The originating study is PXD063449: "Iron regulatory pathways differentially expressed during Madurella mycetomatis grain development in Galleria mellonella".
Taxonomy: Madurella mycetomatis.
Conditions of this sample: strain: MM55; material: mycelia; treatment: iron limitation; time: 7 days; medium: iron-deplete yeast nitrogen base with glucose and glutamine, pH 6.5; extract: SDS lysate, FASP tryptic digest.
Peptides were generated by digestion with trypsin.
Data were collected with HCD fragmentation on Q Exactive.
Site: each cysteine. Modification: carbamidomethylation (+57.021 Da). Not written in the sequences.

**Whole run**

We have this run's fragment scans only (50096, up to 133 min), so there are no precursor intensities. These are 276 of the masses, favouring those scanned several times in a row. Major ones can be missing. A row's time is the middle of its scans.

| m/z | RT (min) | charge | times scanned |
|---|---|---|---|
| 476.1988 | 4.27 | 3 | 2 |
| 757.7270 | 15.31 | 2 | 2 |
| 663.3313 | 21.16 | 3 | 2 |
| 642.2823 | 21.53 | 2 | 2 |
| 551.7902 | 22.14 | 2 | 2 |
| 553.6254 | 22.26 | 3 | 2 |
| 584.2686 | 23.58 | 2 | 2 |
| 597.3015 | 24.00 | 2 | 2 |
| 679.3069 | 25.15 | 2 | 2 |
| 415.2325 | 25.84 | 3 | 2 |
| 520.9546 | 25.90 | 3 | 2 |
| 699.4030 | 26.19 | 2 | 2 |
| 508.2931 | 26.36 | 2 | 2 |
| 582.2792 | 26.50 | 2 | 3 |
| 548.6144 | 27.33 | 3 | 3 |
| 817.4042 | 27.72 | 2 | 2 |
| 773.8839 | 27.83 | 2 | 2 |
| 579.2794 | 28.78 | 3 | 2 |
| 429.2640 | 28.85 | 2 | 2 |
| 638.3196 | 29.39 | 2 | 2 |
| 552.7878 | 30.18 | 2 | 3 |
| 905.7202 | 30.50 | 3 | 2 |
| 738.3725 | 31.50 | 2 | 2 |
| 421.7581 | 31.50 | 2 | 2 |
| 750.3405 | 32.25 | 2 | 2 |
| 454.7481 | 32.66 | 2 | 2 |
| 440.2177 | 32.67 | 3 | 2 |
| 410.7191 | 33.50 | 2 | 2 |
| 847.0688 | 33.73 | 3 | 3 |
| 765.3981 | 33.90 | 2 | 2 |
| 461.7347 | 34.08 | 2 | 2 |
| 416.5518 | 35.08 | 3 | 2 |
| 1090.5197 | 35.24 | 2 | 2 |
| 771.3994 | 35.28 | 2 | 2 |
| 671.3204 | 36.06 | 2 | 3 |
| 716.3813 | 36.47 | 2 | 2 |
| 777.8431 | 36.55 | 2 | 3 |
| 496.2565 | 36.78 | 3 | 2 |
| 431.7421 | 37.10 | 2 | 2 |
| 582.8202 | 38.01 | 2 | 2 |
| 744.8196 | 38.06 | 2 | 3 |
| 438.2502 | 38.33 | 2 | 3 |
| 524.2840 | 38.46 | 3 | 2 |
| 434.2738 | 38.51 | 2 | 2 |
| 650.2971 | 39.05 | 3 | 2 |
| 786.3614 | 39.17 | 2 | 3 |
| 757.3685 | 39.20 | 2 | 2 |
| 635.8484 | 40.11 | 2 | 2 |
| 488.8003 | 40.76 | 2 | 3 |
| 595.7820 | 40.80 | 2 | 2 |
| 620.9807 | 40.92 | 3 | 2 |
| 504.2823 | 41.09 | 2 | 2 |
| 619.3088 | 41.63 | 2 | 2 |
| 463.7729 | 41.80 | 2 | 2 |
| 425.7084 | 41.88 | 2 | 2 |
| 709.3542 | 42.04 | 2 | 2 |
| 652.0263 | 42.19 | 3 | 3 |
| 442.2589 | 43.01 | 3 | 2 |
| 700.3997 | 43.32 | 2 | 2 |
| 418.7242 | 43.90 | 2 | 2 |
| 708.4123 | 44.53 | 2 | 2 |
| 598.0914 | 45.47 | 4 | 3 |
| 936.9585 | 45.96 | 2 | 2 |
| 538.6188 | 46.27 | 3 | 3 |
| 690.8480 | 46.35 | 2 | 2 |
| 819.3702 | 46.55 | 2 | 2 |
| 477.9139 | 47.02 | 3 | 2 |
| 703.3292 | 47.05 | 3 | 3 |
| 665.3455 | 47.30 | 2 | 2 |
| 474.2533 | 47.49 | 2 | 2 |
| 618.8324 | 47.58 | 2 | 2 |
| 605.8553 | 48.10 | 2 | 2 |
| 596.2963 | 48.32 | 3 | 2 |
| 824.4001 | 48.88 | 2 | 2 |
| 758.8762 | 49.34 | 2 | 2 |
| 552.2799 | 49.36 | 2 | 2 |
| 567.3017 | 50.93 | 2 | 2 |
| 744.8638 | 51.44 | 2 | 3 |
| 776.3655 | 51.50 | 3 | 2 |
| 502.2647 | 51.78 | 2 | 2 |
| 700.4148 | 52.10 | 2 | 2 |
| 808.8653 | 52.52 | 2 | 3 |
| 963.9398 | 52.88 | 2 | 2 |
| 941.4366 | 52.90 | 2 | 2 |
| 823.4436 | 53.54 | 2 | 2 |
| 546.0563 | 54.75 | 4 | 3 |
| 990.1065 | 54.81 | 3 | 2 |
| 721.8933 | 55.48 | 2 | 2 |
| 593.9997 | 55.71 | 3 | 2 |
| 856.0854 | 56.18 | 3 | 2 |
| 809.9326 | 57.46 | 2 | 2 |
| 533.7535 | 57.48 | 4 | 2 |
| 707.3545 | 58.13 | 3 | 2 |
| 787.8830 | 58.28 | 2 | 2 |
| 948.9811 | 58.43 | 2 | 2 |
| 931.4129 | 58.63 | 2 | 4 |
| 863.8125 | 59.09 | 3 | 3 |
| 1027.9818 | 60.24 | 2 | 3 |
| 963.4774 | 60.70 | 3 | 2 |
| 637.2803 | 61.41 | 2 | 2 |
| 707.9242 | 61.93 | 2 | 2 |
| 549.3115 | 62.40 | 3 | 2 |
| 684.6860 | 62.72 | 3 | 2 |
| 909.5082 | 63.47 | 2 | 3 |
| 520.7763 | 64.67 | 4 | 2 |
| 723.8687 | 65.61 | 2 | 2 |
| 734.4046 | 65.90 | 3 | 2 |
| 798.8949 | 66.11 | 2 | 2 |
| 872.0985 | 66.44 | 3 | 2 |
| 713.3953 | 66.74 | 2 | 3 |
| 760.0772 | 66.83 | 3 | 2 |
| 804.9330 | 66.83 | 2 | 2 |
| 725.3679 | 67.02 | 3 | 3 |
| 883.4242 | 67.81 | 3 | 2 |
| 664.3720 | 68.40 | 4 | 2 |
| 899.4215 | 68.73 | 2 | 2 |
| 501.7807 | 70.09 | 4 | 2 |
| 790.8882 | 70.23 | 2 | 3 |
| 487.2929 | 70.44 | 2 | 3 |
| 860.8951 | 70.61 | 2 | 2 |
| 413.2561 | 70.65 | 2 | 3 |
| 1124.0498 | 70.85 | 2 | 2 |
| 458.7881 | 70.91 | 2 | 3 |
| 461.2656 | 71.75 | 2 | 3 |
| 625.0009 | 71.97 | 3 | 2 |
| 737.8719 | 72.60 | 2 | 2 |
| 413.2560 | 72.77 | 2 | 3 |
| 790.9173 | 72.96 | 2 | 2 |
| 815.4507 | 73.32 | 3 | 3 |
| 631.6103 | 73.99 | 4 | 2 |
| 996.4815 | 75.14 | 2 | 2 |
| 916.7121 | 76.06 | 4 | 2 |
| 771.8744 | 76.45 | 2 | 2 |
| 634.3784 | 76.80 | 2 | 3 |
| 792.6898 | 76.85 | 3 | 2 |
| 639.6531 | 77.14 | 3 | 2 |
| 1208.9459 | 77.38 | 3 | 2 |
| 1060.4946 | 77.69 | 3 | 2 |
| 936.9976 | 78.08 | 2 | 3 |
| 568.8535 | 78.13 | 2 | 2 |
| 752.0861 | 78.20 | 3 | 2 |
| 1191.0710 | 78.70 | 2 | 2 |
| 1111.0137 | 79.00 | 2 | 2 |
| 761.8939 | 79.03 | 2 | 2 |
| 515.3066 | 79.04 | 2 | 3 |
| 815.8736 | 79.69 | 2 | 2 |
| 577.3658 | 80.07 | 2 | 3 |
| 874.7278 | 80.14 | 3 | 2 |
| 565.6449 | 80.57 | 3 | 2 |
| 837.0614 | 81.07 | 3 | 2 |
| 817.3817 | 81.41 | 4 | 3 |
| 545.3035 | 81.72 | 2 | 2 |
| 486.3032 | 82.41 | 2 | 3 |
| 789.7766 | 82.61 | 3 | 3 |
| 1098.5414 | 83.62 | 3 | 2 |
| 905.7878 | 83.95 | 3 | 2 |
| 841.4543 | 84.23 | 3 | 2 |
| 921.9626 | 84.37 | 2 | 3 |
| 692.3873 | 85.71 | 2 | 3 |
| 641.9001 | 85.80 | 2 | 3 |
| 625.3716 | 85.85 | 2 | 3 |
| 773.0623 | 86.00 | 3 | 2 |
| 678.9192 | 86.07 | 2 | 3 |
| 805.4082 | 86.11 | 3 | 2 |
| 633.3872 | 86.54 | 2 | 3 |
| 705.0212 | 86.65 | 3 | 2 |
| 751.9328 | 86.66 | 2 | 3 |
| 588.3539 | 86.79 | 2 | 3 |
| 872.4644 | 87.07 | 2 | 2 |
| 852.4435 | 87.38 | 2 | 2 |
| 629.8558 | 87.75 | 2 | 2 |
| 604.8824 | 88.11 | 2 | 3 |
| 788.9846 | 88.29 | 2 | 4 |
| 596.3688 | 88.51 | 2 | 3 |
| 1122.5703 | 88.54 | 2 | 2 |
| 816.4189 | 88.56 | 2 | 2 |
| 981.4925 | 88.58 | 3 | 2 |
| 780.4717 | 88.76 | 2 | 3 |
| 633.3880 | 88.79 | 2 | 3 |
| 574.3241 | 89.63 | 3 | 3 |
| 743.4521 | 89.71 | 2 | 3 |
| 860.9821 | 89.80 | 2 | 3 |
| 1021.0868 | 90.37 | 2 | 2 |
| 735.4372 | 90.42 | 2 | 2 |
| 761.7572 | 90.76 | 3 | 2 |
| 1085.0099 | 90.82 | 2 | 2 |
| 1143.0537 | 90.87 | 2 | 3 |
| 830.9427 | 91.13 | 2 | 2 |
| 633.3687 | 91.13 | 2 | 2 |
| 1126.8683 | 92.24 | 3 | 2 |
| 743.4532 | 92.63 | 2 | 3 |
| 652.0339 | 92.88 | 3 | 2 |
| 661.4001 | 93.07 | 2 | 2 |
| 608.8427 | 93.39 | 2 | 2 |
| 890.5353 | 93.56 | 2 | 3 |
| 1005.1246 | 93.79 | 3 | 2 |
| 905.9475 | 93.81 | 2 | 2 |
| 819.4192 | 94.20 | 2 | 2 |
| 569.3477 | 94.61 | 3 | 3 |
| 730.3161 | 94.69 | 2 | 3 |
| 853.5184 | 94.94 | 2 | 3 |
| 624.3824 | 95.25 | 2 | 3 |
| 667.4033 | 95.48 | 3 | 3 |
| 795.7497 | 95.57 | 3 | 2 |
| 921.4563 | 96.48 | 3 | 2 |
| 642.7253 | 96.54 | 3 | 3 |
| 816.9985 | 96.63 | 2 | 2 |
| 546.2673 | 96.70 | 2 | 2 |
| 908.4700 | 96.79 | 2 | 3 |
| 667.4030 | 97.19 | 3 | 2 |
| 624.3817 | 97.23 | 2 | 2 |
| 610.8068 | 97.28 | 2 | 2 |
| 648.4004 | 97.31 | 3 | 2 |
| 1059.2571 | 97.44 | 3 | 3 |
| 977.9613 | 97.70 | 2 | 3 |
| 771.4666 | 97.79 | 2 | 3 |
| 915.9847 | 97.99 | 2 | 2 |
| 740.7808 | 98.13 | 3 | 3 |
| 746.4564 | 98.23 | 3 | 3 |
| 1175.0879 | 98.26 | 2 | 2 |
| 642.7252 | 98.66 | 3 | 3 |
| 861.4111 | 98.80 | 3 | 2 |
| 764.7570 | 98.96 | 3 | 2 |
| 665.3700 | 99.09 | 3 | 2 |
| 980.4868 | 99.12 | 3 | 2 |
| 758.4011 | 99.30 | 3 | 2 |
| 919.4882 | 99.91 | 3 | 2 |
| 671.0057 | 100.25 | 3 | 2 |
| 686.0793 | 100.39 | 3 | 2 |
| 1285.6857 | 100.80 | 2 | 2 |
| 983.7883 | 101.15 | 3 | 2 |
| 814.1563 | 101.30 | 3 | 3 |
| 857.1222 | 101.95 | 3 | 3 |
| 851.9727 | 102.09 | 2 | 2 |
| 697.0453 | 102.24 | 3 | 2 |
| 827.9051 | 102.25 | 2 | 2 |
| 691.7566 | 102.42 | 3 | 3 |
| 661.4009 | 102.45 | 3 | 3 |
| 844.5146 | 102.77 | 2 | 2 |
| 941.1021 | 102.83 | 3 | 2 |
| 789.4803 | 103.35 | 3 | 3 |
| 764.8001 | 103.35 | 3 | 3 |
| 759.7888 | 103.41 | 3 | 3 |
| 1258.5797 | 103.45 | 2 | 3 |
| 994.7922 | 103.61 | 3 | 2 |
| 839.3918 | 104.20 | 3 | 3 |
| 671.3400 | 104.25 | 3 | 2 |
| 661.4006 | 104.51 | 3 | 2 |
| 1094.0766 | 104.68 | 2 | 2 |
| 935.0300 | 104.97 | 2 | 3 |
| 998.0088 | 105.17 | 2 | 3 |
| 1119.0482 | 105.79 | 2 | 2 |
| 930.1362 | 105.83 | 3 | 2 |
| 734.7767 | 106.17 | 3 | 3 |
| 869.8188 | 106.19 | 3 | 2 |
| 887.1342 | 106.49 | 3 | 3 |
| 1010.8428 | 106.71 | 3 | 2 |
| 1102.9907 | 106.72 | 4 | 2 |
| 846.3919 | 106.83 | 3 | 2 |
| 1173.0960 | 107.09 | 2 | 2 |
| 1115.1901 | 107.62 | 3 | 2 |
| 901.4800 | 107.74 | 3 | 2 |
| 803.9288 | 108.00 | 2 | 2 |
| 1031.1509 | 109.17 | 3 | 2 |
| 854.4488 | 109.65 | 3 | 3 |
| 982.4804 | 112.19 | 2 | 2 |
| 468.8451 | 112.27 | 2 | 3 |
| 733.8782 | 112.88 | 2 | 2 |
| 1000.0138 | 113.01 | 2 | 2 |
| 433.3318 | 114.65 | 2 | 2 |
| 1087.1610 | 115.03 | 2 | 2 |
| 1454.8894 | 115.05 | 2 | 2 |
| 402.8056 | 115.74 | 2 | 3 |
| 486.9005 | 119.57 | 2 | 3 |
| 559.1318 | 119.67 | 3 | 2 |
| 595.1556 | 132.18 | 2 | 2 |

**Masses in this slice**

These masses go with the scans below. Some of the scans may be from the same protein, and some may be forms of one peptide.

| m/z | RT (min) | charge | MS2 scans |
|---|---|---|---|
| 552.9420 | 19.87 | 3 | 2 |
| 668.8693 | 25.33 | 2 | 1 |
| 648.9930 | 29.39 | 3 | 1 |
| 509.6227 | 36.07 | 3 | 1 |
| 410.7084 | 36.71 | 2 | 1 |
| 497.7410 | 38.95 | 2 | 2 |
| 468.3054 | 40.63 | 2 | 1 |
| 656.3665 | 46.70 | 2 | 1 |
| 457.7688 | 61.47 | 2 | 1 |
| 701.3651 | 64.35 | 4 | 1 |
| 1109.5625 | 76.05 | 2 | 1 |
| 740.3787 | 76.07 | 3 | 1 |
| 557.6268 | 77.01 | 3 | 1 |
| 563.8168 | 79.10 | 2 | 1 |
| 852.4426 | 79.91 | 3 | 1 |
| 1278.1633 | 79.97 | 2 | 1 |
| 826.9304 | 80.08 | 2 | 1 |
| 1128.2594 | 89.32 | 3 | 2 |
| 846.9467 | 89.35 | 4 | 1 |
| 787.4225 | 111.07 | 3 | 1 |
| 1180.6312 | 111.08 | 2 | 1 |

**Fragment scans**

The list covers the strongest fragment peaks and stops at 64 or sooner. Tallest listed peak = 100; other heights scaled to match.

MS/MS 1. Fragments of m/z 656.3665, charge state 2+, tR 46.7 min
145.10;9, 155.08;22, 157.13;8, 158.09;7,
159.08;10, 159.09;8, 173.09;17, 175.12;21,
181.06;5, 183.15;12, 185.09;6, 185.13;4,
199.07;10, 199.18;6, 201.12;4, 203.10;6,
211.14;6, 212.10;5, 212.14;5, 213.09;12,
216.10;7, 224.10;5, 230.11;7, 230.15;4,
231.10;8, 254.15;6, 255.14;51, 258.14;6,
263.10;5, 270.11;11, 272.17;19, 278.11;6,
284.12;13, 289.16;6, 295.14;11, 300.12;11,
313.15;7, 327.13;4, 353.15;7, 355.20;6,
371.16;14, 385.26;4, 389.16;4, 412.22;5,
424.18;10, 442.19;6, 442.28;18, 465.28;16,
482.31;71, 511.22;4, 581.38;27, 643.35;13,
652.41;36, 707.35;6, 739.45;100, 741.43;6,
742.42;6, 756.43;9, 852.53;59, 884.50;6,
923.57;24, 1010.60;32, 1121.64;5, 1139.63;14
Hits: {"ATESALSAVPLPR": "99%"}
Source protein: Pyrimidine-specific carbamoyl phosphate synthase-aspartate carbamoyl transferase (MMYC01_201865, A0A175WE74)
Fragment matches:
145.10 → a2
155.08 → b2-H2O
157.13 → int. AL-CO
158.09 → y1-NH3
159.08 → int. SA
173.09 → b2
175.12 → y1
183.15 → int. PL-CO
185.13 → int. AL
201.12 → int. LS
203.10 → int. TE-CO
211.14 → int. PL
213.09 → int. TE-H2O
231.10 → int. TE
255.14 → y2-NH3
258.14 → int. SAV
272.17 → y2
284.12 → b3-H2O
355.20 → int. SAVP
371.16 → b4-H2O
385.26 → y3
389.16 → b4
442.19 → b5-H2O
465.28 → y4-NH3
482.31 → y4
581.38 → y5
652.41 → y6
739.45 → y7
852.53 → y8
923.57 → y9
1010.60 → y10
1121.64 → y11-H2O
1139.63 → y11

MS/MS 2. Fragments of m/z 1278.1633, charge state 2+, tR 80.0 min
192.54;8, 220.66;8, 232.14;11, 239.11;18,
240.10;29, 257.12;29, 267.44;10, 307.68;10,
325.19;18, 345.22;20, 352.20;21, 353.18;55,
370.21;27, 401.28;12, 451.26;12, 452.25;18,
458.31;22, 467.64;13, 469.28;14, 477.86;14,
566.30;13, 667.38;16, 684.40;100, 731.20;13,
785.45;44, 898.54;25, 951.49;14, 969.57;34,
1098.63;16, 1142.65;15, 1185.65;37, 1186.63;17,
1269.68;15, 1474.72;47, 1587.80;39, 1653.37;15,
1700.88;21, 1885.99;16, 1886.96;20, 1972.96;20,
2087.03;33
Hits: {"QQLVNSGQLLCESEALTPEILGR": "99%"}
Source protein: Pyrimidine-specific carbamoyl phosphate synthase-aspartate carbamoyl transferase (MMYC01_201865, A0A175WE74)
Fragment matches:
232.14 → y2
239.11 → b2-H2O
240.10 → b2-NH3
257.12 → b2
345.22 → y3
352.20 → b3-H2O
353.18 → b3-NH3
370.21 → b3
451.26 → b4-H2O
452.25 → b4-NH3
458.31 → y4
469.28 → b4
566.30 → b5-NH3
667.38 → y6-NH3
684.40 → y6
785.45 → y7
898.54 → y8
951.49 → b9-NH3
969.57 → y9
1098.63 → y10
1185.65 → y11
1474.72 → y13
1587.80 → y14
1700.88 → y15
1885.99 → y17
2087.03 → y19

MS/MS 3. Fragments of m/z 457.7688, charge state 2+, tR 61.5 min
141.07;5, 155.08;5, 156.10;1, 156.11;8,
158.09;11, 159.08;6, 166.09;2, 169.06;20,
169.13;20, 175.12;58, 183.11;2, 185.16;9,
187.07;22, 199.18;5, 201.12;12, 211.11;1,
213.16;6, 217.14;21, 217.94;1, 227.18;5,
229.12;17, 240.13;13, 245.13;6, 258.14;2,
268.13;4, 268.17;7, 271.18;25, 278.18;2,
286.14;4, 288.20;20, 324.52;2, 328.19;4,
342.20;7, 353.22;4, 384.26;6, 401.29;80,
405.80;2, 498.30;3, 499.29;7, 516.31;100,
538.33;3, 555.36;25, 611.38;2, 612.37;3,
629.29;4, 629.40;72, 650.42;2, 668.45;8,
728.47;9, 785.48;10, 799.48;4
Hits: {"EGVLDILR": "99%"}
Source protein: Pyrimidine-specific carbamoyl phosphate synthase-aspartate carbamoyl transferase (MMYC01_201865, A0A175WE74)
Fragment matches:
158.09 → y1-NH3
159.08 → a2
169.06 → b2-H2O
175.12 → y1
185.16 → int. VL-CO
187.07 → b2
199.18 → int. IL-CO
201.12 → int. LD-CO
213.16 → int. VL
227.18 → int. IL
229.12 → int. LD
258.14 → a3
268.13 → b3-H2O
271.18 → y2-NH3
286.14 → b3
288.20 → y2
328.19 → int. VLD
342.20 → int. LDI
384.26 → y3-NH3
401.29 → y3
498.30 → y4-H2O
499.29 → y4-NH3
516.31 → y4
612.37 → y5-NH3
629.40 → y5
728.47 → y6
785.48 → y7

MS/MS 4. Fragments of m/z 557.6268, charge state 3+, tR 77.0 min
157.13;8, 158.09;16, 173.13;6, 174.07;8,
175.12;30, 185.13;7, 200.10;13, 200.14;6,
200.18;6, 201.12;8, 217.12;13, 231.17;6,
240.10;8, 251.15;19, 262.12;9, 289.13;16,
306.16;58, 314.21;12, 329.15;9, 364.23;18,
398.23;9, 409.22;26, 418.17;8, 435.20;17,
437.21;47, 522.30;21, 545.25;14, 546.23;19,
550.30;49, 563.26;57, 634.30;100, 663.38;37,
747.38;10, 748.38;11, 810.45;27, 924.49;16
Hits: {"ADLHLLFNIAQEMR": "99%"}
Source protein: Pyrimidine-specific carbamoyl phosphate synthase-aspartate carbamoyl transferase (MMYC01_201865, A0A175WE74)
Fragment matches:
157.13 → int. IA-CO
158.09 → y1-NH3
175.12 → y1
185.13 → int. IA
200.10 → int. AQ
251.15 → int. LH
262.12 → int. FN
289.13 → y2-NH3
306.16 → y2
329.15 → int. AQE
364.23 → int. LHL
409.22 → a4
418.17 → y3-NH3
435.20 → y3
437.21 → b4
522.30 → a5
545.25 → y4-H2O
546.23 → y4-NH3
550.30 → b5
563.26 → y4
634.30 → y5
663.38 → b6
747.38 → y6
810.45 → b7
924.49 → b8

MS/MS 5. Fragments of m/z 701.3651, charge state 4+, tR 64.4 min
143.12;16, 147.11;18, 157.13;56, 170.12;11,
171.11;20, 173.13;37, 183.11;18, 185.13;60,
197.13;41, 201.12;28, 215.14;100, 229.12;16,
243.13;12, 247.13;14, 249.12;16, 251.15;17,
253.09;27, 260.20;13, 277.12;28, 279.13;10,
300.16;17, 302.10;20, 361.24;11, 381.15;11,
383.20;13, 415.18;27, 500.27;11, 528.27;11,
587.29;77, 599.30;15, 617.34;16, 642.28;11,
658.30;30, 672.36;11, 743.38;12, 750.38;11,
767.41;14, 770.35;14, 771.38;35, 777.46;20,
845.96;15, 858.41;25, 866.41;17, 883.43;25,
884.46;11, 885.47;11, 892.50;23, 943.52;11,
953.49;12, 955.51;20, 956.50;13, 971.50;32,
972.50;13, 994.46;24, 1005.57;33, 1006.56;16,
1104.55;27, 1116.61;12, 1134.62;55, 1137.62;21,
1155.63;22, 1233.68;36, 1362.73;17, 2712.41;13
Hits: {"EIFELHDQVGTGLEVEIDRPYTLK via the M+1 peak": "90%"}
Source protein: Pyrimidine-specific carbamoyl phosphate synthase-aspartate carbamoyl transferase (MMYC01_201865, A0A175WE74)
Fragment matches:
147.11 → y1
215.14 → a2
243.13 → b2
260.20 → y2
300.16 → int. GLE
361.24 → y3
381.15 → int. HDQ
617.34 → y10^2+
777.46 → y6
845.96 → y15^2+
866.41 → b7-H2O
892.50 → y7
994.46 → b8-H2O
1005.57 → y8
1116.61 → y9-H2O
1134.62 → y9
1233.68 → y10
1362.73 → y11

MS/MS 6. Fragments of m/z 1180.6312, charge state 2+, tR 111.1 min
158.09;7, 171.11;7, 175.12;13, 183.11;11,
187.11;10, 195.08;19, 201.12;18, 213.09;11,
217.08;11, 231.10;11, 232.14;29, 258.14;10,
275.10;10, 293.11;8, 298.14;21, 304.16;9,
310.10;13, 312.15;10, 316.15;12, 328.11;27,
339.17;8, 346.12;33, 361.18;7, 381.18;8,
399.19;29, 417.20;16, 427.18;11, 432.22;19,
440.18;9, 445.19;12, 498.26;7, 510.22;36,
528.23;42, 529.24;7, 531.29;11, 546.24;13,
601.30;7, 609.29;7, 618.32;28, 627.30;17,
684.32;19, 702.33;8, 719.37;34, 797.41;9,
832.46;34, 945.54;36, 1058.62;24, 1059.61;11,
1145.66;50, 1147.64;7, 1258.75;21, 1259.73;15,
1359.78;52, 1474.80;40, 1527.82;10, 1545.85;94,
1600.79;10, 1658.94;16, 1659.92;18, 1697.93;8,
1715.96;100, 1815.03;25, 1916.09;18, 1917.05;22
Hits: {"ETDVTVGIADTLSLLLTSVAEGR": "99%"}
Source protein: Pyrimidine-specific carbamoyl phosphate synthase-aspartate carbamoyl transferase (MMYC01_201865, A0A175WE74)
Fragment matches:
158.09 → y1-NH3
171.11 → int. GI
175.12 → y1
183.11 → int. VT-H2O
187.11 → int. SV
201.12 → int. VT
213.09 → b2-H2O
217.08 → int. TD
231.10 → b2
232.14 → y2
258.14 → int. TVG
298.14 → int. TDV-H2O
316.15 → int. TDV
328.11 → b3-H2O
346.12 → b3
361.18 → y3
417.20 → a4
427.18 → b4-H2O
432.22 → y4
445.19 → b4
528.23 → b5-H2O
531.29 → y5
546.24 → b5
618.32 → y6
627.30 → b6-H2O
684.32 → b7-H2O
702.33 → b7
719.37 → y7
797.41 → b8-H2O
832.46 → y8
945.54 → y9
1058.62 → y10
1145.66 → y11
1258.75 → y12
1359.78 → y13
1474.80 → y14
1527.82 → y15-H2O
1545.85 → y15
1658.94 → y16
1697.93 → y17-H2O
1715.96 → y17
1815.03 → y18
1916.09 → y19

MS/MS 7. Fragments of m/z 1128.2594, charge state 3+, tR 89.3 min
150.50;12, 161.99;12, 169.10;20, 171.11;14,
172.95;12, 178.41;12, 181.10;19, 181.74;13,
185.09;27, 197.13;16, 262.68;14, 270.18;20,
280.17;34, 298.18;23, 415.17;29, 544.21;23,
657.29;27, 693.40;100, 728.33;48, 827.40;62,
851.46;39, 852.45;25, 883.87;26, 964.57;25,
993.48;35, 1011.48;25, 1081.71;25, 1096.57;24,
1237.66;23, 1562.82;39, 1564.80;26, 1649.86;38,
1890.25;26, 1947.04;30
Hits: {"VPAMDELAPSLIAQPTVSPLQEMLSAPSSFKK": "90%"}
Source protein: Pyrimidine-specific carbamoyl phosphate synthase-aspartate carbamoyl transferase (MMYC01_201865, A0A175WE74)
Fragment matches:
169.10 → int. PA
185.09 → int. PS
197.13 → b2
280.17 → int. PSL-H2O
298.18 → int. PSL
415.17 → int. PAMD
544.21 → int. PAMDE
657.29 → int. PAMDEL
693.40 → y6
827.40 → b8
851.46 → y8
993.48 → b10-H2O
1011.48 → b10
1237.66 → b12
1562.82 → y14
1649.86 → y15
1947.04 → y18

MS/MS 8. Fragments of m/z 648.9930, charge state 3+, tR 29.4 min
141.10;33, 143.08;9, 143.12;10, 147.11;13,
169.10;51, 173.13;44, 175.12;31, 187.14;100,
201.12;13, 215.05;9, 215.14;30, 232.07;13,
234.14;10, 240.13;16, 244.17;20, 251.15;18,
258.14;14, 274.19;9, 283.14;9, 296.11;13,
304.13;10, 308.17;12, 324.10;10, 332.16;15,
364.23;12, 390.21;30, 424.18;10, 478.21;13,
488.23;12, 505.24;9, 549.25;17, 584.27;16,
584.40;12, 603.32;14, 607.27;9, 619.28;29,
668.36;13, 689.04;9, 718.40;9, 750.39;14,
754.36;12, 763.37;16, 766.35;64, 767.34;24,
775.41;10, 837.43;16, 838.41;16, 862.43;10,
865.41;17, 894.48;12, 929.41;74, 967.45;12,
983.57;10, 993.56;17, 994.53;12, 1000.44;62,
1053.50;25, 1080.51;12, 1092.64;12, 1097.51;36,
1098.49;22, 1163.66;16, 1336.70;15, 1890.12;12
Hits: {"TLACYGDAVVLRHPDEK via the M+1 peak": "85%", "another sequence or form": "15%"}
Source protein: Pyrimidine-specific carbamoyl phosphate synthase-aspartate carbamoyl transferase (MMYC01_201865, A0A175WE74)
Fragment matches:
147.11 → y1
187.14 → a2
215.14 → b2
258.14 → y2-H2O
488.23 → y4
607.27 → y5-H2O
668.36 → y12^2+
865.41 → y15^2+
894.48 → y7
993.56 → y8
1163.66 → y10

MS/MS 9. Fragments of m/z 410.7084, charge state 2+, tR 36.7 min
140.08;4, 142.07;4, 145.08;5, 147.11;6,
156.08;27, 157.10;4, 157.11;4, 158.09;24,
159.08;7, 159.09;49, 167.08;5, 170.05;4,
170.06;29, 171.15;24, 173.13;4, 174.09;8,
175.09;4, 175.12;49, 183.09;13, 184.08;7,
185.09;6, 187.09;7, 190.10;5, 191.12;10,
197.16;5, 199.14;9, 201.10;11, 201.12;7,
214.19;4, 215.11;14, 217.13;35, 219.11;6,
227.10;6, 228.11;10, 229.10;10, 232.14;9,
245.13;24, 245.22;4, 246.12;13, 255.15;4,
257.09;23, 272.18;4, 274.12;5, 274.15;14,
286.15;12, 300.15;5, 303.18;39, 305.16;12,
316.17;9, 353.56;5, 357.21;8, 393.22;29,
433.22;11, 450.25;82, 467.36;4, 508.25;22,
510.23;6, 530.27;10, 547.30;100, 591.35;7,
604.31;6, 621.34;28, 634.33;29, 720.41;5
Hits: {"WSPFAGR": "99%"}
Source protein: Pyrimidine-specific carbamoyl phosphate synthase-aspartate carbamoyl transferase (MMYC01_201865, A0A175WE74)
Fragment matches:
157.10 → int. SP-CO
157.11 → y1-H2O
158.09 → y1-NH3
159.09 → W immonium
167.08 → int. SP-H2O
175.12 → y1
185.09 → int. SP
191.12 → int. FA-CO
215.11 → y2-NH3
217.13 → int. PF-CO
219.11 → int. FA
232.14 → y2
245.13 → int. PF
246.12 → a2
274.12 → b2
274.15 → y5^2+
286.15 → y3-NH3
303.18 → y3
316.17 → int. PFA
433.22 → y4-NH3
450.25 → y4
530.27 → y5-NH3
547.30 → y5
634.33 → y6

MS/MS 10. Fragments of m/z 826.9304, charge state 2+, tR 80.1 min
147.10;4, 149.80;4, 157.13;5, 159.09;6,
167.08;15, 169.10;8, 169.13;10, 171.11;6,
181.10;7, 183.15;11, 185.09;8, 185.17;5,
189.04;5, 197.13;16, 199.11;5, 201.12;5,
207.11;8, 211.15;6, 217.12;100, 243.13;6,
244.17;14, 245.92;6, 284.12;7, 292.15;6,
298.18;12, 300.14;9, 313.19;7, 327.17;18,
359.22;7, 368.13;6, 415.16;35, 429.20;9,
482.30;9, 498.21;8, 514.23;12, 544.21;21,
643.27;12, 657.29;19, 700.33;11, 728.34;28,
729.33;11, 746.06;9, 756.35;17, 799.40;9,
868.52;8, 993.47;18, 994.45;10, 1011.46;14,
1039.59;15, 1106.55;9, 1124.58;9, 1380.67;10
Hits: {"VPAMDELAPSLIAQPT": "90%"}
Source protein: Pyrimidine-specific carbamoyl phosphate synthase-aspartate carbamoyl transferase (MMYC01_201865, A0A175WE74)
Fragment matches:
169.13 → a2
197.13 → b2
199.11 → y2-H2O
217.12 → y2
298.18 → int. PSL
300.14 → int. PAM
327.17 → y3-H2O
415.16 → int. PAMD
429.20 → int. DELA
514.23 → b5
544.21 → int. PAMDE
643.27 → b6
657.29 → int. PAMDEL
756.35 → b7
993.47 → b10-H2O
1011.46 → b10
1106.55 → b11-H2O

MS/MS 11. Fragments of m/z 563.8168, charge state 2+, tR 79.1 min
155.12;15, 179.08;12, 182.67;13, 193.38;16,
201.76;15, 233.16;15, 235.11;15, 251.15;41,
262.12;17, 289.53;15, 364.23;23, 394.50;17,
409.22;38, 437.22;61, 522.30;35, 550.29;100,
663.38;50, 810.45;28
Compared with scan 4, the neutral mass is about 544.24 Da lighter. Shared peaks include scan 4's b4, b5, b6 and b7.
Hits: {"ADLHLLFNIA": "80%", "another sequence or form": "20%"}
Source protein: Pyrimidine-specific carbamoyl phosphate synthase-aspartate carbamoyl transferase (MMYC01_201865, A0A175WE74), if the peptide is right
Fragment matches:
251.15 → int. LH
262.12 → int. FN
364.23 → int. LHL
409.22 → a4
437.22 → b4
522.30 → a5
550.29 → b5
663.38 → b6
810.45 → b7

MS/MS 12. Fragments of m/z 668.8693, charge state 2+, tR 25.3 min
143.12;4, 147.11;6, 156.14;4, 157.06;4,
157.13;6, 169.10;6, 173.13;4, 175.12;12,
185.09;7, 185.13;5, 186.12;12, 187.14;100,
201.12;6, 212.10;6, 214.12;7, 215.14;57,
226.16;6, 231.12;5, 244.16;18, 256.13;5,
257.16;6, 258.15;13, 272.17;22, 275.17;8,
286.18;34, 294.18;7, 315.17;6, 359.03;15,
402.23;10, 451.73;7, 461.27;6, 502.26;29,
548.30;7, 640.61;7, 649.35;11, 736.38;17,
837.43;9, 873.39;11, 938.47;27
Hits: {"TIAITTSTSSVQK": "99%"}
Source protein: Pyrimidine-specific carbamoyl phosphate synthase-aspartate carbamoyl transferase (MMYC01_201865, A0A175WE74)
Fragment matches:
147.11 → y1
157.13 → int. IA-CO
185.13 → int. IA
187.14 → a2
215.14 → b2
257.16 → y2-H2O
258.15 → y2-NH3
275.17 → y2
286.18 → b3
315.17 → int. SVQ
461.27 → y4
548.30 → y5
649.35 → y6
736.38 → y7
837.43 → y8
938.47 → y9

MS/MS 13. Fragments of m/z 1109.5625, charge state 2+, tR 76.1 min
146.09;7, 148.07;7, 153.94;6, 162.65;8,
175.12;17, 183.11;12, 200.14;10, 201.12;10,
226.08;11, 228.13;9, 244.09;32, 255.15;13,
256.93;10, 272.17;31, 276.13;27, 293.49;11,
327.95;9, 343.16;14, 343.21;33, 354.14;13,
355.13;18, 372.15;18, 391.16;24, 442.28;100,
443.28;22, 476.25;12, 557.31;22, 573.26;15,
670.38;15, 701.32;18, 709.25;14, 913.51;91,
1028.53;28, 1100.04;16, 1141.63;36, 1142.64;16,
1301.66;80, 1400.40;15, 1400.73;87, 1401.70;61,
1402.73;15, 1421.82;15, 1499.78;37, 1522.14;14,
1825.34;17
Hits: {"VTFQDQVVCLDGSVLDVAPR": "99%"}
Source protein: Pyrimidine-specific carbamoyl phosphate synthase-aspartate carbamoyl transferase (MMYC01_201865, A0A175WE74)
Fragment matches:
175.12 → y1
183.11 → b2-H2O
200.14 → int. QV-CO
201.12 → b2
228.13 → int. QV
244.09 → int. QD
255.15 → y2-NH3
272.17 → y2
276.13 → int. FQ
343.21 → y3
372.15 → int. QDQ
391.16 → int. FQD
442.28 → y4
476.25 → b4
557.31 → y5
573.26 → b5-H2O
670.38 → y6
701.32 → b6-H2O
913.51 → y9
1028.53 → y10
1141.63 → y11
1301.66 → y12
1400.73 → y13
1499.78 → y14

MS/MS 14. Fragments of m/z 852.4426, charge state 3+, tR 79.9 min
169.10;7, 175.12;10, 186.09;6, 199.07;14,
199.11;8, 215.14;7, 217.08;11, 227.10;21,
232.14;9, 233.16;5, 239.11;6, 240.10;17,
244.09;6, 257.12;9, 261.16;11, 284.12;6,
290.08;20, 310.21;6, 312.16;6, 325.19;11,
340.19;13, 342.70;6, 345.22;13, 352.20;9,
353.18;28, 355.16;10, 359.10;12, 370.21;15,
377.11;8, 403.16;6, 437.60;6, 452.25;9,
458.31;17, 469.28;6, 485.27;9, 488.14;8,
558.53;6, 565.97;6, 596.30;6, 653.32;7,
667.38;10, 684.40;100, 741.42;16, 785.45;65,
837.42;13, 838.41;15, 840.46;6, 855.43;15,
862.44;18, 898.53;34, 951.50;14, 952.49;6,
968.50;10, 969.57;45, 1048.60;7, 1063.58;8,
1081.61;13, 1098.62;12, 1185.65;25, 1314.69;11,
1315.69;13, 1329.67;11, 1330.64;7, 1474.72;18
The same neutral mass as scan 2, in a different charge state and at about the same time. Shared peaks include that scan's y4, y6, y7, y8, y9, y10, y11 and y13.
Hits: {"QQLVNSGQLLCESEALTPEILGR": "99%"}
Source protein: Pyrimidine-specific carbamoyl phosphate synthase-aspartate carbamoyl transferase (MMYC01_201865, A0A175WE74)
Fragment matches:
175.12 → y1
186.09 → int. GQ
199.07 → int. ES-H2O
199.11 → int. TP
215.14 → int. LT
217.08 → int. ES
227.10 → int. PE
232.14 → y2
239.11 → b2-H2O
240.10 → b2-NH3
257.12 → b2
290.08 → int. CE
340.19 → int. PEI
342.70 → y6^2+
345.22 → y3
352.20 → b3-H2O
353.18 → b3-NH3
359.10 → int. CES-H2O
370.21 → b3
377.11 → int. CES
403.16 → int. LCE
452.25 → b4-NH3
458.31 → y4
469.28 → b4
653.32 → b6-NH3
667.38 → y6-NH3
684.40 → y6
785.45 → y7
837.42 → b8-H2O
838.41 → b8-NH3
855.43 → b8
898.53 → y8
968.50 → b9
969.57 → y9
1063.58 → b10-H2O
1081.61 → b10
1098.62 → y10
1185.65 → y11
1314.69 → y12
1315.69 → y12 isotope
1474.72 → y13

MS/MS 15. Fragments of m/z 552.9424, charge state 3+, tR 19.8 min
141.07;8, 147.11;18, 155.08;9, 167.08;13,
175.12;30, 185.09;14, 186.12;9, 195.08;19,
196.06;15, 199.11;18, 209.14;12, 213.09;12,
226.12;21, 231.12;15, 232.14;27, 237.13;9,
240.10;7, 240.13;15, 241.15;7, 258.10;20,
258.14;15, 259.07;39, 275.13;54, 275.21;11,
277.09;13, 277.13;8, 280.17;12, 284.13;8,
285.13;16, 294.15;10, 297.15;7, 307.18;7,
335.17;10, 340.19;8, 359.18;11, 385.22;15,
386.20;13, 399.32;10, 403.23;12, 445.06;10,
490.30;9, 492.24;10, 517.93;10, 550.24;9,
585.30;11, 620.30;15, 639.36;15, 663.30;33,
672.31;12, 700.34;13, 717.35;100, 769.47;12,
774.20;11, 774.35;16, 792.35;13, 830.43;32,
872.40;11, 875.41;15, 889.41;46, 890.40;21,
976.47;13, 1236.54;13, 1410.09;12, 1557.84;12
Hits: {"HHPLSPVPETSQDGR": "99%"}
Source protein: Pyrimidine-specific carbamoyl phosphate synthase-aspartate carbamoyl transferase (MMYC01_201865, A0A175WE74)
Fragment matches:
175.12 → y1
232.14 → y2
275.13 → b2
335.17 → b6^2+
663.30 → y6
774.35 → y7-H2O
792.35 → y7
889.41 → y8

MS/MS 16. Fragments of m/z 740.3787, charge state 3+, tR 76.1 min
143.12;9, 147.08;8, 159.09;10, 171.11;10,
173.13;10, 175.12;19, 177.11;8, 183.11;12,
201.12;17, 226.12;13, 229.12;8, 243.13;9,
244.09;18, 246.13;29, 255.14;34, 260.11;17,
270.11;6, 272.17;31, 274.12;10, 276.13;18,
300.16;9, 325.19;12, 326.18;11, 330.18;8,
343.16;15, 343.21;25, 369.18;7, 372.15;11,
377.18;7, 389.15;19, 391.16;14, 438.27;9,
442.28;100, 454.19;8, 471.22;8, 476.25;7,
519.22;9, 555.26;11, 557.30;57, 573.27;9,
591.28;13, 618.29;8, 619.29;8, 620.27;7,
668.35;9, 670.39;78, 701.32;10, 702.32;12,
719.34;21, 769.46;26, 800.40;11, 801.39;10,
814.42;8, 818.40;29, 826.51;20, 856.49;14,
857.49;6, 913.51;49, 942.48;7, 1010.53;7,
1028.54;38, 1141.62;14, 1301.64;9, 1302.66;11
Hits: {"VTFQDQVVCLDGSVLDVAPR via the M+1 peak": "99%"}
Source protein: Pyrimidine-specific carbamoyl phosphate synthase-aspartate carbamoyl transferase (MMYC01_201865, A0A175WE74)
Fragment matches:
143.12 → int. VA-CO
171.11 → int. VA
173.13 → a2
175.12 → y1
183.11 → b2-H2O
201.12 → b2
229.12 → int. LD
244.09 → int. QD
246.13 → int. CL-CO
255.14 → y2-NH3
260.11 → int. VC
272.17 → y2
274.12 → int. CL
276.13 → int. FQ
326.18 → y3-NH3
330.18 → b3-H2O
343.16 → int. DQV
343.21 → y3
372.15 → int. QDQ
377.18 → int. TFQ
389.15 → int. CLD
391.16 → int. FQD
442.28 → y4
471.22 → int. QDQV
476.25 → b4
519.22 → int. FQDQ
557.30 → y5
573.27 → b5-H2O
591.28 → b5
670.39 → y6
701.32 → b6-H2O
702.32 → b6-NH3
719.34 → b6
769.46 → y7
800.40 → b7-H2O
818.40 → b7
856.49 → y8
913.51 → y9
1010.53 → y10-H2O
1028.54 → y10
1141.62 → y11
1301.64 → y12

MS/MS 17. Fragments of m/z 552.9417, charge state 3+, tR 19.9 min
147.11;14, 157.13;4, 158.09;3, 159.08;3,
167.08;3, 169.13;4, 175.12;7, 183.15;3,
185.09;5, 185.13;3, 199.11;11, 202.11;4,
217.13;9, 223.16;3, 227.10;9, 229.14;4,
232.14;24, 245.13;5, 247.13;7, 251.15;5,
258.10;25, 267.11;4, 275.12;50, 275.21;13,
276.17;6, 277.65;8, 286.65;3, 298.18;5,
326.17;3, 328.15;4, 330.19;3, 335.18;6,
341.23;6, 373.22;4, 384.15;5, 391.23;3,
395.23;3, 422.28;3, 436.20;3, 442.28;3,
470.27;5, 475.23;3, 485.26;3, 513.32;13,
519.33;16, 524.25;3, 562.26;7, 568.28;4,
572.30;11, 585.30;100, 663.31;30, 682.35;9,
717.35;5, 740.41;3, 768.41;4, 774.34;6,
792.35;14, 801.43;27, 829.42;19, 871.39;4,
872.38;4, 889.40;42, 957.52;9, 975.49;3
Same precursor as scan 15 and at about the same time. Recurring here: scan 15's b2, b6^2+, y1, y2, y6, y7 and y8.
Hits: {"HHPLSPVPETSQDGR": "99%"}
Source protein: Pyrimidine-specific carbamoyl phosphate synthase-aspartate carbamoyl transferase (MMYC01_201865, A0A175WE74)
Fragment matches:
158.09 → y1-NH3
175.12 → y1
232.14 → y2
247.13 → a2
275.12 → b2
277.65 → b5-H2O^2+
286.65 → b5^2+
298.18 → int. PLS
326.17 → b6-H2O^2+
328.15 → int. PET
335.18 → b6^2+
395.23 → int. PLSP
436.20 → y8-H2O^2+
475.23 → y4
485.26 → b4
562.26 → y5
572.30 → b5
663.31 → y6
768.41 → b7
774.34 → y7-H2O
792.35 → y7
871.39 → y8-H2O
872.38 → y8-NH3
889.40 → y8

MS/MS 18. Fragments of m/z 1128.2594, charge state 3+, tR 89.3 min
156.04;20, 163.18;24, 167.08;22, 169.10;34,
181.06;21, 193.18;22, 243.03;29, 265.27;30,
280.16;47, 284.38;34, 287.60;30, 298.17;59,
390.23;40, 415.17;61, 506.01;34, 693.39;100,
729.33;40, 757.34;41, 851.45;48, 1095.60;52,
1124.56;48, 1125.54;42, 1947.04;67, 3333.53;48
The same precursor as scan 7 and at about the same time. Recurring here: that scan's y6, y8 and y18.
Hits: {"VPAMDELAPSLIAQPTVSPLQEMLSAPSSFKK": "60%", "another sequence or form": "40%"}
Source protein: Pyrimidine-specific carbamoyl phosphate synthase-aspartate carbamoyl transferase (MMYC01_201865, A0A175WE74), if the peptide is right
Fragment matches:
280.16 → int. PSL-H2O
298.17 → int. PSL
415.17 → int. PAMD
693.39 → y6
851.45 → y8
1095.60 → y10
1124.56 → b11
1947.04 → y18

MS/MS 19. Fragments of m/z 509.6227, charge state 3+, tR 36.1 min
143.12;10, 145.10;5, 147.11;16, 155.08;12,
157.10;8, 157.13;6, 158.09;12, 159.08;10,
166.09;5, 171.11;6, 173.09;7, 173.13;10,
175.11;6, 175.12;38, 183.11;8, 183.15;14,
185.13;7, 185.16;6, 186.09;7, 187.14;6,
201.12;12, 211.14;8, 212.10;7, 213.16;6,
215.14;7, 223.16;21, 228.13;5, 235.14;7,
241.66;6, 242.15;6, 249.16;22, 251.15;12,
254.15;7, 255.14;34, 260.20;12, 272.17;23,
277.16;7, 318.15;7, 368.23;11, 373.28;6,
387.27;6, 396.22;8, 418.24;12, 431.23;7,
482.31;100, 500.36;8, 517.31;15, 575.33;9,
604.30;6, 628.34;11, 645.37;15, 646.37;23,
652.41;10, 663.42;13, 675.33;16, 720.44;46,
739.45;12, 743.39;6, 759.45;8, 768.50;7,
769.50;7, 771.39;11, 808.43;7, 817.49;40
Relative to scan 1, this peptide measures about 215.13 Da heavier. Recurring here: scan 1's y1, y2, y4, y6 and y7. Shifted by that mass: scan 1's b4 to 604.30 (b6 here).
Hits: {"SKATESALSAVPLPR": "99%"}
Source protein: Pyrimidine-specific carbamoyl phosphate synthase-aspartate carbamoyl transferase (MMYC01_201865, A0A175WE74)
Fragment matches:
158.09 → y1-NH3
175.12 → y1
241.66 → y4^2+
255.14 → y2-NH3
272.17 → y2
368.23 → y3-NH3
482.31 → y4
604.30 → b6
652.41 → y6
675.33 → b7
739.45 → y7
771.39 → b8-NH3

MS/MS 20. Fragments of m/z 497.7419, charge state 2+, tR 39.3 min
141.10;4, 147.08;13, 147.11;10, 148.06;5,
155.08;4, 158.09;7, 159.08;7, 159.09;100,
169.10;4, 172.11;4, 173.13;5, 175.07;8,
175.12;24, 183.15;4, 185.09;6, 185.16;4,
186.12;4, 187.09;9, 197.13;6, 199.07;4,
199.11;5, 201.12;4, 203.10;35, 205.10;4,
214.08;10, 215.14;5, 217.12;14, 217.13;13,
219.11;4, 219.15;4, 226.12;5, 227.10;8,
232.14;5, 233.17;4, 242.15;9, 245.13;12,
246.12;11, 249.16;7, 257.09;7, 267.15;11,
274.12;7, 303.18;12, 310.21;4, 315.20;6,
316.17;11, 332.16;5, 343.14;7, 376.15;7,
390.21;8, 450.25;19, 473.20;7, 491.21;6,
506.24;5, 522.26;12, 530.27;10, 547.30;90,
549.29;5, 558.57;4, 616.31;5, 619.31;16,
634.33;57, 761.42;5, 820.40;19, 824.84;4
Against scan 9, this peptide measures about 174.07 Da heavier. Recurring here: that scan's y1, y2, y3, y4, y5 and y6.
Hits: {"SSWSPFAGR": "99%"}
Source protein: Pyrimidine-specific carbamoyl phosphate synthase-aspartate carbamoyl transferase (MMYC01_201865, A0A175WE74)
Fragment matches:
147.08 → a2
158.09 → y1-NH3
159.09 → W immonium
175.07 → b2
175.12 → y1
185.09 → int. SP
217.13 → int. PF-CO
219.11 → int. FA
232.14 → y2
245.13 → int. PF
246.12 → int. SW-CO
274.12 → int. SW
303.18 → y3
316.17 → int. PFA
332.16 → int. SPF
343.14 → b3-H2O
450.25 → y4
530.27 → y5-NH3
547.30 → y5
634.33 → y6
820.40 → y7

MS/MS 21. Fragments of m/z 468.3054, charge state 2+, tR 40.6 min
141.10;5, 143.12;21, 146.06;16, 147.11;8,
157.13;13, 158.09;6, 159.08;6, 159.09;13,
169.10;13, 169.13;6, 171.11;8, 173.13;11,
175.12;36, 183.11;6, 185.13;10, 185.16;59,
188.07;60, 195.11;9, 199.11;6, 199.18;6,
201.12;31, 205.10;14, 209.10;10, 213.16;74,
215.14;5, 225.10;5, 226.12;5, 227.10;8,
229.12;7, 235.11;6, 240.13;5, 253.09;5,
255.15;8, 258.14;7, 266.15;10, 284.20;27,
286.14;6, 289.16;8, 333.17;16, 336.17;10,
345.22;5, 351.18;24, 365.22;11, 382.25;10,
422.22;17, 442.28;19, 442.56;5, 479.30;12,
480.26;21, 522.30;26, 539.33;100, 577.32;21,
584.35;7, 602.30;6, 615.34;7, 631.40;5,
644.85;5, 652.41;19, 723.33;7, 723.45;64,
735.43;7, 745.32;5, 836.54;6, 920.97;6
Hits: {"VLALPPAVR": "99%"}
Source protein: Pyrimidine-specific carbamoyl phosphate synthase-aspartate carbamoyl transferase (MMYC01_201865, A0A175WE74)
Fragment matches:
141.10 → int. PA-CO
143.12 → int. AV-CO
157.13 → int. LA-CO
158.09 → y1-NH3
169.10 → int. PA
171.11 → int. AV
175.12 → y1
185.13 → int. LA
185.16 → a2
195.11 → int. PP
213.16 → b2
266.15 → int. PPA
284.20 → b3
345.22 → y3
365.22 → int. PPAV
442.28 → y4
522.30 → y5-NH3
539.33 → y5
652.41 → y6
723.45 → y7
836.54 → y8

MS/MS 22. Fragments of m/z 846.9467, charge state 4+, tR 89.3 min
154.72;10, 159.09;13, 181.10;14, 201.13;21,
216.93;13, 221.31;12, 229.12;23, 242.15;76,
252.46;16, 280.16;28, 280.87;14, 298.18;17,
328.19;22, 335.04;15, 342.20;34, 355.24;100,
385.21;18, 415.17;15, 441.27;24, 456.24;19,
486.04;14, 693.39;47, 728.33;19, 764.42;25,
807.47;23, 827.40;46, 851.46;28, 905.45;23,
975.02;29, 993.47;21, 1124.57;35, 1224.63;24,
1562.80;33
Hits: {"VPAMDELAPSLIAQPTVSPLQEMLSAPSSFKK via the M+2 peak": "60%", "another sequence or form": "40%"}
Source protein: Pyrimidine-specific carbamoyl phosphate synthase-aspartate carbamoyl transferase (MMYC01_201865, A0A175WE74), if the peptide is right
Fragment matches:
280.16 → int. PSL-H2O
298.18 → int. PSL
385.21 → int. PTVS
415.17 → int. PAMD
693.39 → y6
764.42 → y7
827.40 → b8
851.46 → y8
993.47 → b10-H2O
1124.57 → b11
1224.63 → y11
1562.80 → y14

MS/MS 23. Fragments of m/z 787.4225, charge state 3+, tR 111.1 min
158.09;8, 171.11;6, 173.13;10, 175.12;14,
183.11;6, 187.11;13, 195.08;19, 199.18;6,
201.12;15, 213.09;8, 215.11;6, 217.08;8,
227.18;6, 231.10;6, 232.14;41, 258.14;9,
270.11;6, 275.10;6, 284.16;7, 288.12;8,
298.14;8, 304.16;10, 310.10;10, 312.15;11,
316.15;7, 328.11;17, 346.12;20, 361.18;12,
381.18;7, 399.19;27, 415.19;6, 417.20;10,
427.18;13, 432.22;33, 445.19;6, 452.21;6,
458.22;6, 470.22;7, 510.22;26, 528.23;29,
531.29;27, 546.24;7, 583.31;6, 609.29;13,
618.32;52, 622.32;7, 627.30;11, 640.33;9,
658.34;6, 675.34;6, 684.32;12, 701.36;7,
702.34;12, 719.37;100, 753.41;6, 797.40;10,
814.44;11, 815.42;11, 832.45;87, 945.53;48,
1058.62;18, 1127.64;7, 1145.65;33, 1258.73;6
Same neutral mass as scan 6, in a different charge state and at about the same time. The peaks in common include that scan's y5, y6, y7, y8, y9, y10, y11 and y12.
Hits: {"ETDVTVGIADTLSLLLTSVAEGR": "99%"}
Source protein: Pyrimidine-specific carbamoyl phosphate synthase-aspartate carbamoyl transferase (MMYC01_201865, A0A175WE74)
Fragment matches:
158.09 → y1-NH3
171.11 → int. GI
173.13 → int. VT-CO
175.12 → y1
183.11 → int. VT-H2O
187.11 → int. SV
199.18 → int. LL-CO
201.12 → int. VT
213.09 → b2-H2O
215.11 → y2-NH3
217.08 → int. TD
227.18 → int. LL
231.10 → b2
232.14 → y2
258.14 → int. TVG
270.11 → int. ADT-H2O
288.12 → int. ADT
298.14 → int. TDV-H2O
316.15 → int. TDV
328.11 → b3-H2O
346.12 → b3
361.18 → y3
415.19 → y4-NH3
417.20 → a4
427.18 → b4-H2O
432.22 → y4
445.19 → b4
528.23 → b5-H2O
531.29 → y5
546.24 → b5
618.32 → y6
627.30 → b6-H2O
684.32 → b7-H2O
701.36 → y7-H2O
702.34 → b7
719.37 → y7
797.40 → b8-H2O
814.44 → y8-H2O
815.42 → b8
832.45 → y8
945.53 → y9
1058.62 → y10
1127.64 → y11-H2O
1145.65 → y11
1258.73 → y12

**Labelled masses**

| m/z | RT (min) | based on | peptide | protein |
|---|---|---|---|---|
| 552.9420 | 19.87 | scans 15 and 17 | HHPLSPVPETSQDGR | Pyrimidine-specific carbamoyl phosphate synthase-aspartate carbamoyl transferase (A0A175WE74) |
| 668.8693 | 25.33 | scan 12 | TIAITTSTSSVQK | Pyrimidine-specific carbamoyl phosphate synthase-aspartate carbamoyl transferase (A0A175WE74) |
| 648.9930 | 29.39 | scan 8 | TLACYGDAVVLRHPDEK via the M+1 peak | Pyrimidine-specific carbamoyl phosphate synthase-aspartate carbamoyl transferase (A0A175WE74) |
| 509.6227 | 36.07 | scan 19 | SKATESALSAVPLPR | Pyrimidine-specific carbamoyl phosphate synthase-aspartate carbamoyl transferase (A0A175WE74) |
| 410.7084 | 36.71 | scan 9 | WSPFAGR | Pyrimidine-specific carbamoyl phosphate synthase-aspartate carbamoyl transferase (A0A175WE74) |
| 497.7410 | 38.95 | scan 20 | SSWSPFAGR | Pyrimidine-specific carbamoyl phosphate synthase-aspartate carbamoyl transferase (A0A175WE74) |
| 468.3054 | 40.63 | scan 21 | VLALPPAVR | Pyrimidine-specific carbamoyl phosphate synthase-aspartate carbamoyl transferase (A0A175WE74) |
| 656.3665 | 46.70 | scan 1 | ATESALSAVPLPR | Pyrimidine-specific carbamoyl phosphate synthase-aspartate carbamoyl transferase (A0A175WE74) |
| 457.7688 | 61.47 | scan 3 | EGVLDILR | Pyrimidine-specific carbamoyl phosphate synthase-aspartate carbamoyl transferase (A0A175WE74) |
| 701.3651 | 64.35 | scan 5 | EIFELHDQVGTGLEVEIDRPYTLK via the M+1 peak | Pyrimidine-specific carbamoyl phosphate synthase-aspartate carbamoyl transferase (A0A175WE74) |
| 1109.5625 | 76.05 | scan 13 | VTFQDQVVCLDGSVLDVAPR | Pyrimidine-specific carbamoyl phosphate synthase-aspartate carbamoyl transferase (A0A175WE74) |
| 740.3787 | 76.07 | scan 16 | VTFQDQVVCLDGSVLDVAPR via the M+1 peak | Pyrimidine-specific carbamoyl phosphate synthase-aspartate carbamoyl transferase (A0A175WE74) |
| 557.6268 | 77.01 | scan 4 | ADLHLLFNIAQEMR | Pyrimidine-specific carbamoyl phosphate synthase-aspartate carbamoyl transferase (A0A175WE74) |
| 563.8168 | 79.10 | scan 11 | ADLHLLFNIA (uncertain) | Pyrimidine-specific carbamoyl phosphate synthase-aspartate carbamoyl transferase (A0A175WE74), if the peptide is right |
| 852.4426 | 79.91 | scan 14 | QQLVNSGQLLCESEALTPEILGR | Pyrimidine-specific carbamoyl phosphate synthase-aspartate carbamoyl transferase (A0A175WE74) |
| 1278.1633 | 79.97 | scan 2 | QQLVNSGQLLCESEALTPEILGR | Pyrimidine-specific carbamoyl phosphate synthase-aspartate carbamoyl transferase (A0A175WE74) |
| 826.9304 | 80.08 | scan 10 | VPAMDELAPSLIAQPT | Pyrimidine-specific carbamoyl phosphate synthase-aspartate carbamoyl transferase (A0A175WE74) |
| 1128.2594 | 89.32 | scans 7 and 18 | VPAMDELAPSLIAQPTVSPLQEMLSAPSSFKK | Pyrimidine-specific carbamoyl phosphate synthase-aspartate carbamoyl transferase (A0A175WE74) |
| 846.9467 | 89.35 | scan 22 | VPAMDELAPSLIAQPTVSPLQEMLSAPSSFKK via the M+2 peak (uncertain) | Pyrimidine-specific carbamoyl phosphate synthase-aspartate carbamoyl transferase (A0A175WE74), if the peptide is right |
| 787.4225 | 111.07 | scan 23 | ETDVTVGIADTLSLLLTSVAEGR | Pyrimidine-specific carbamoyl phosphate synthase-aspartate carbamoyl transferase (A0A175WE74) |
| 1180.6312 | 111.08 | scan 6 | ETDVTVGIADTLSLLLTSVAEGR | Pyrimidine-specific carbamoyl phosphate synthase-aspartate carbamoyl transferase (A0A175WE74) |

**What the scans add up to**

- Scans 1, 2, 3, 4, 5, 6, 7, 8, 9, 10, 12, 13, 14, 15, 16, 17, 19, 20, 21 and 23: 16 peptides of Pyrimidine-specific carbamoyl phosphate synthase-aspartate carbamoyl transferase (MMYC01_201865, A0A175WE74). These scans cover residues 1742-1764, 1780-1803, 1806-1814, 1823-1842, 1867-1881, 1895-1941, 1953-1966, 1972-1979, 2009-2021, 2031-2047 and 2126-2157 of its 2245 residues. Scans 11, 18 and 22 may belong here too.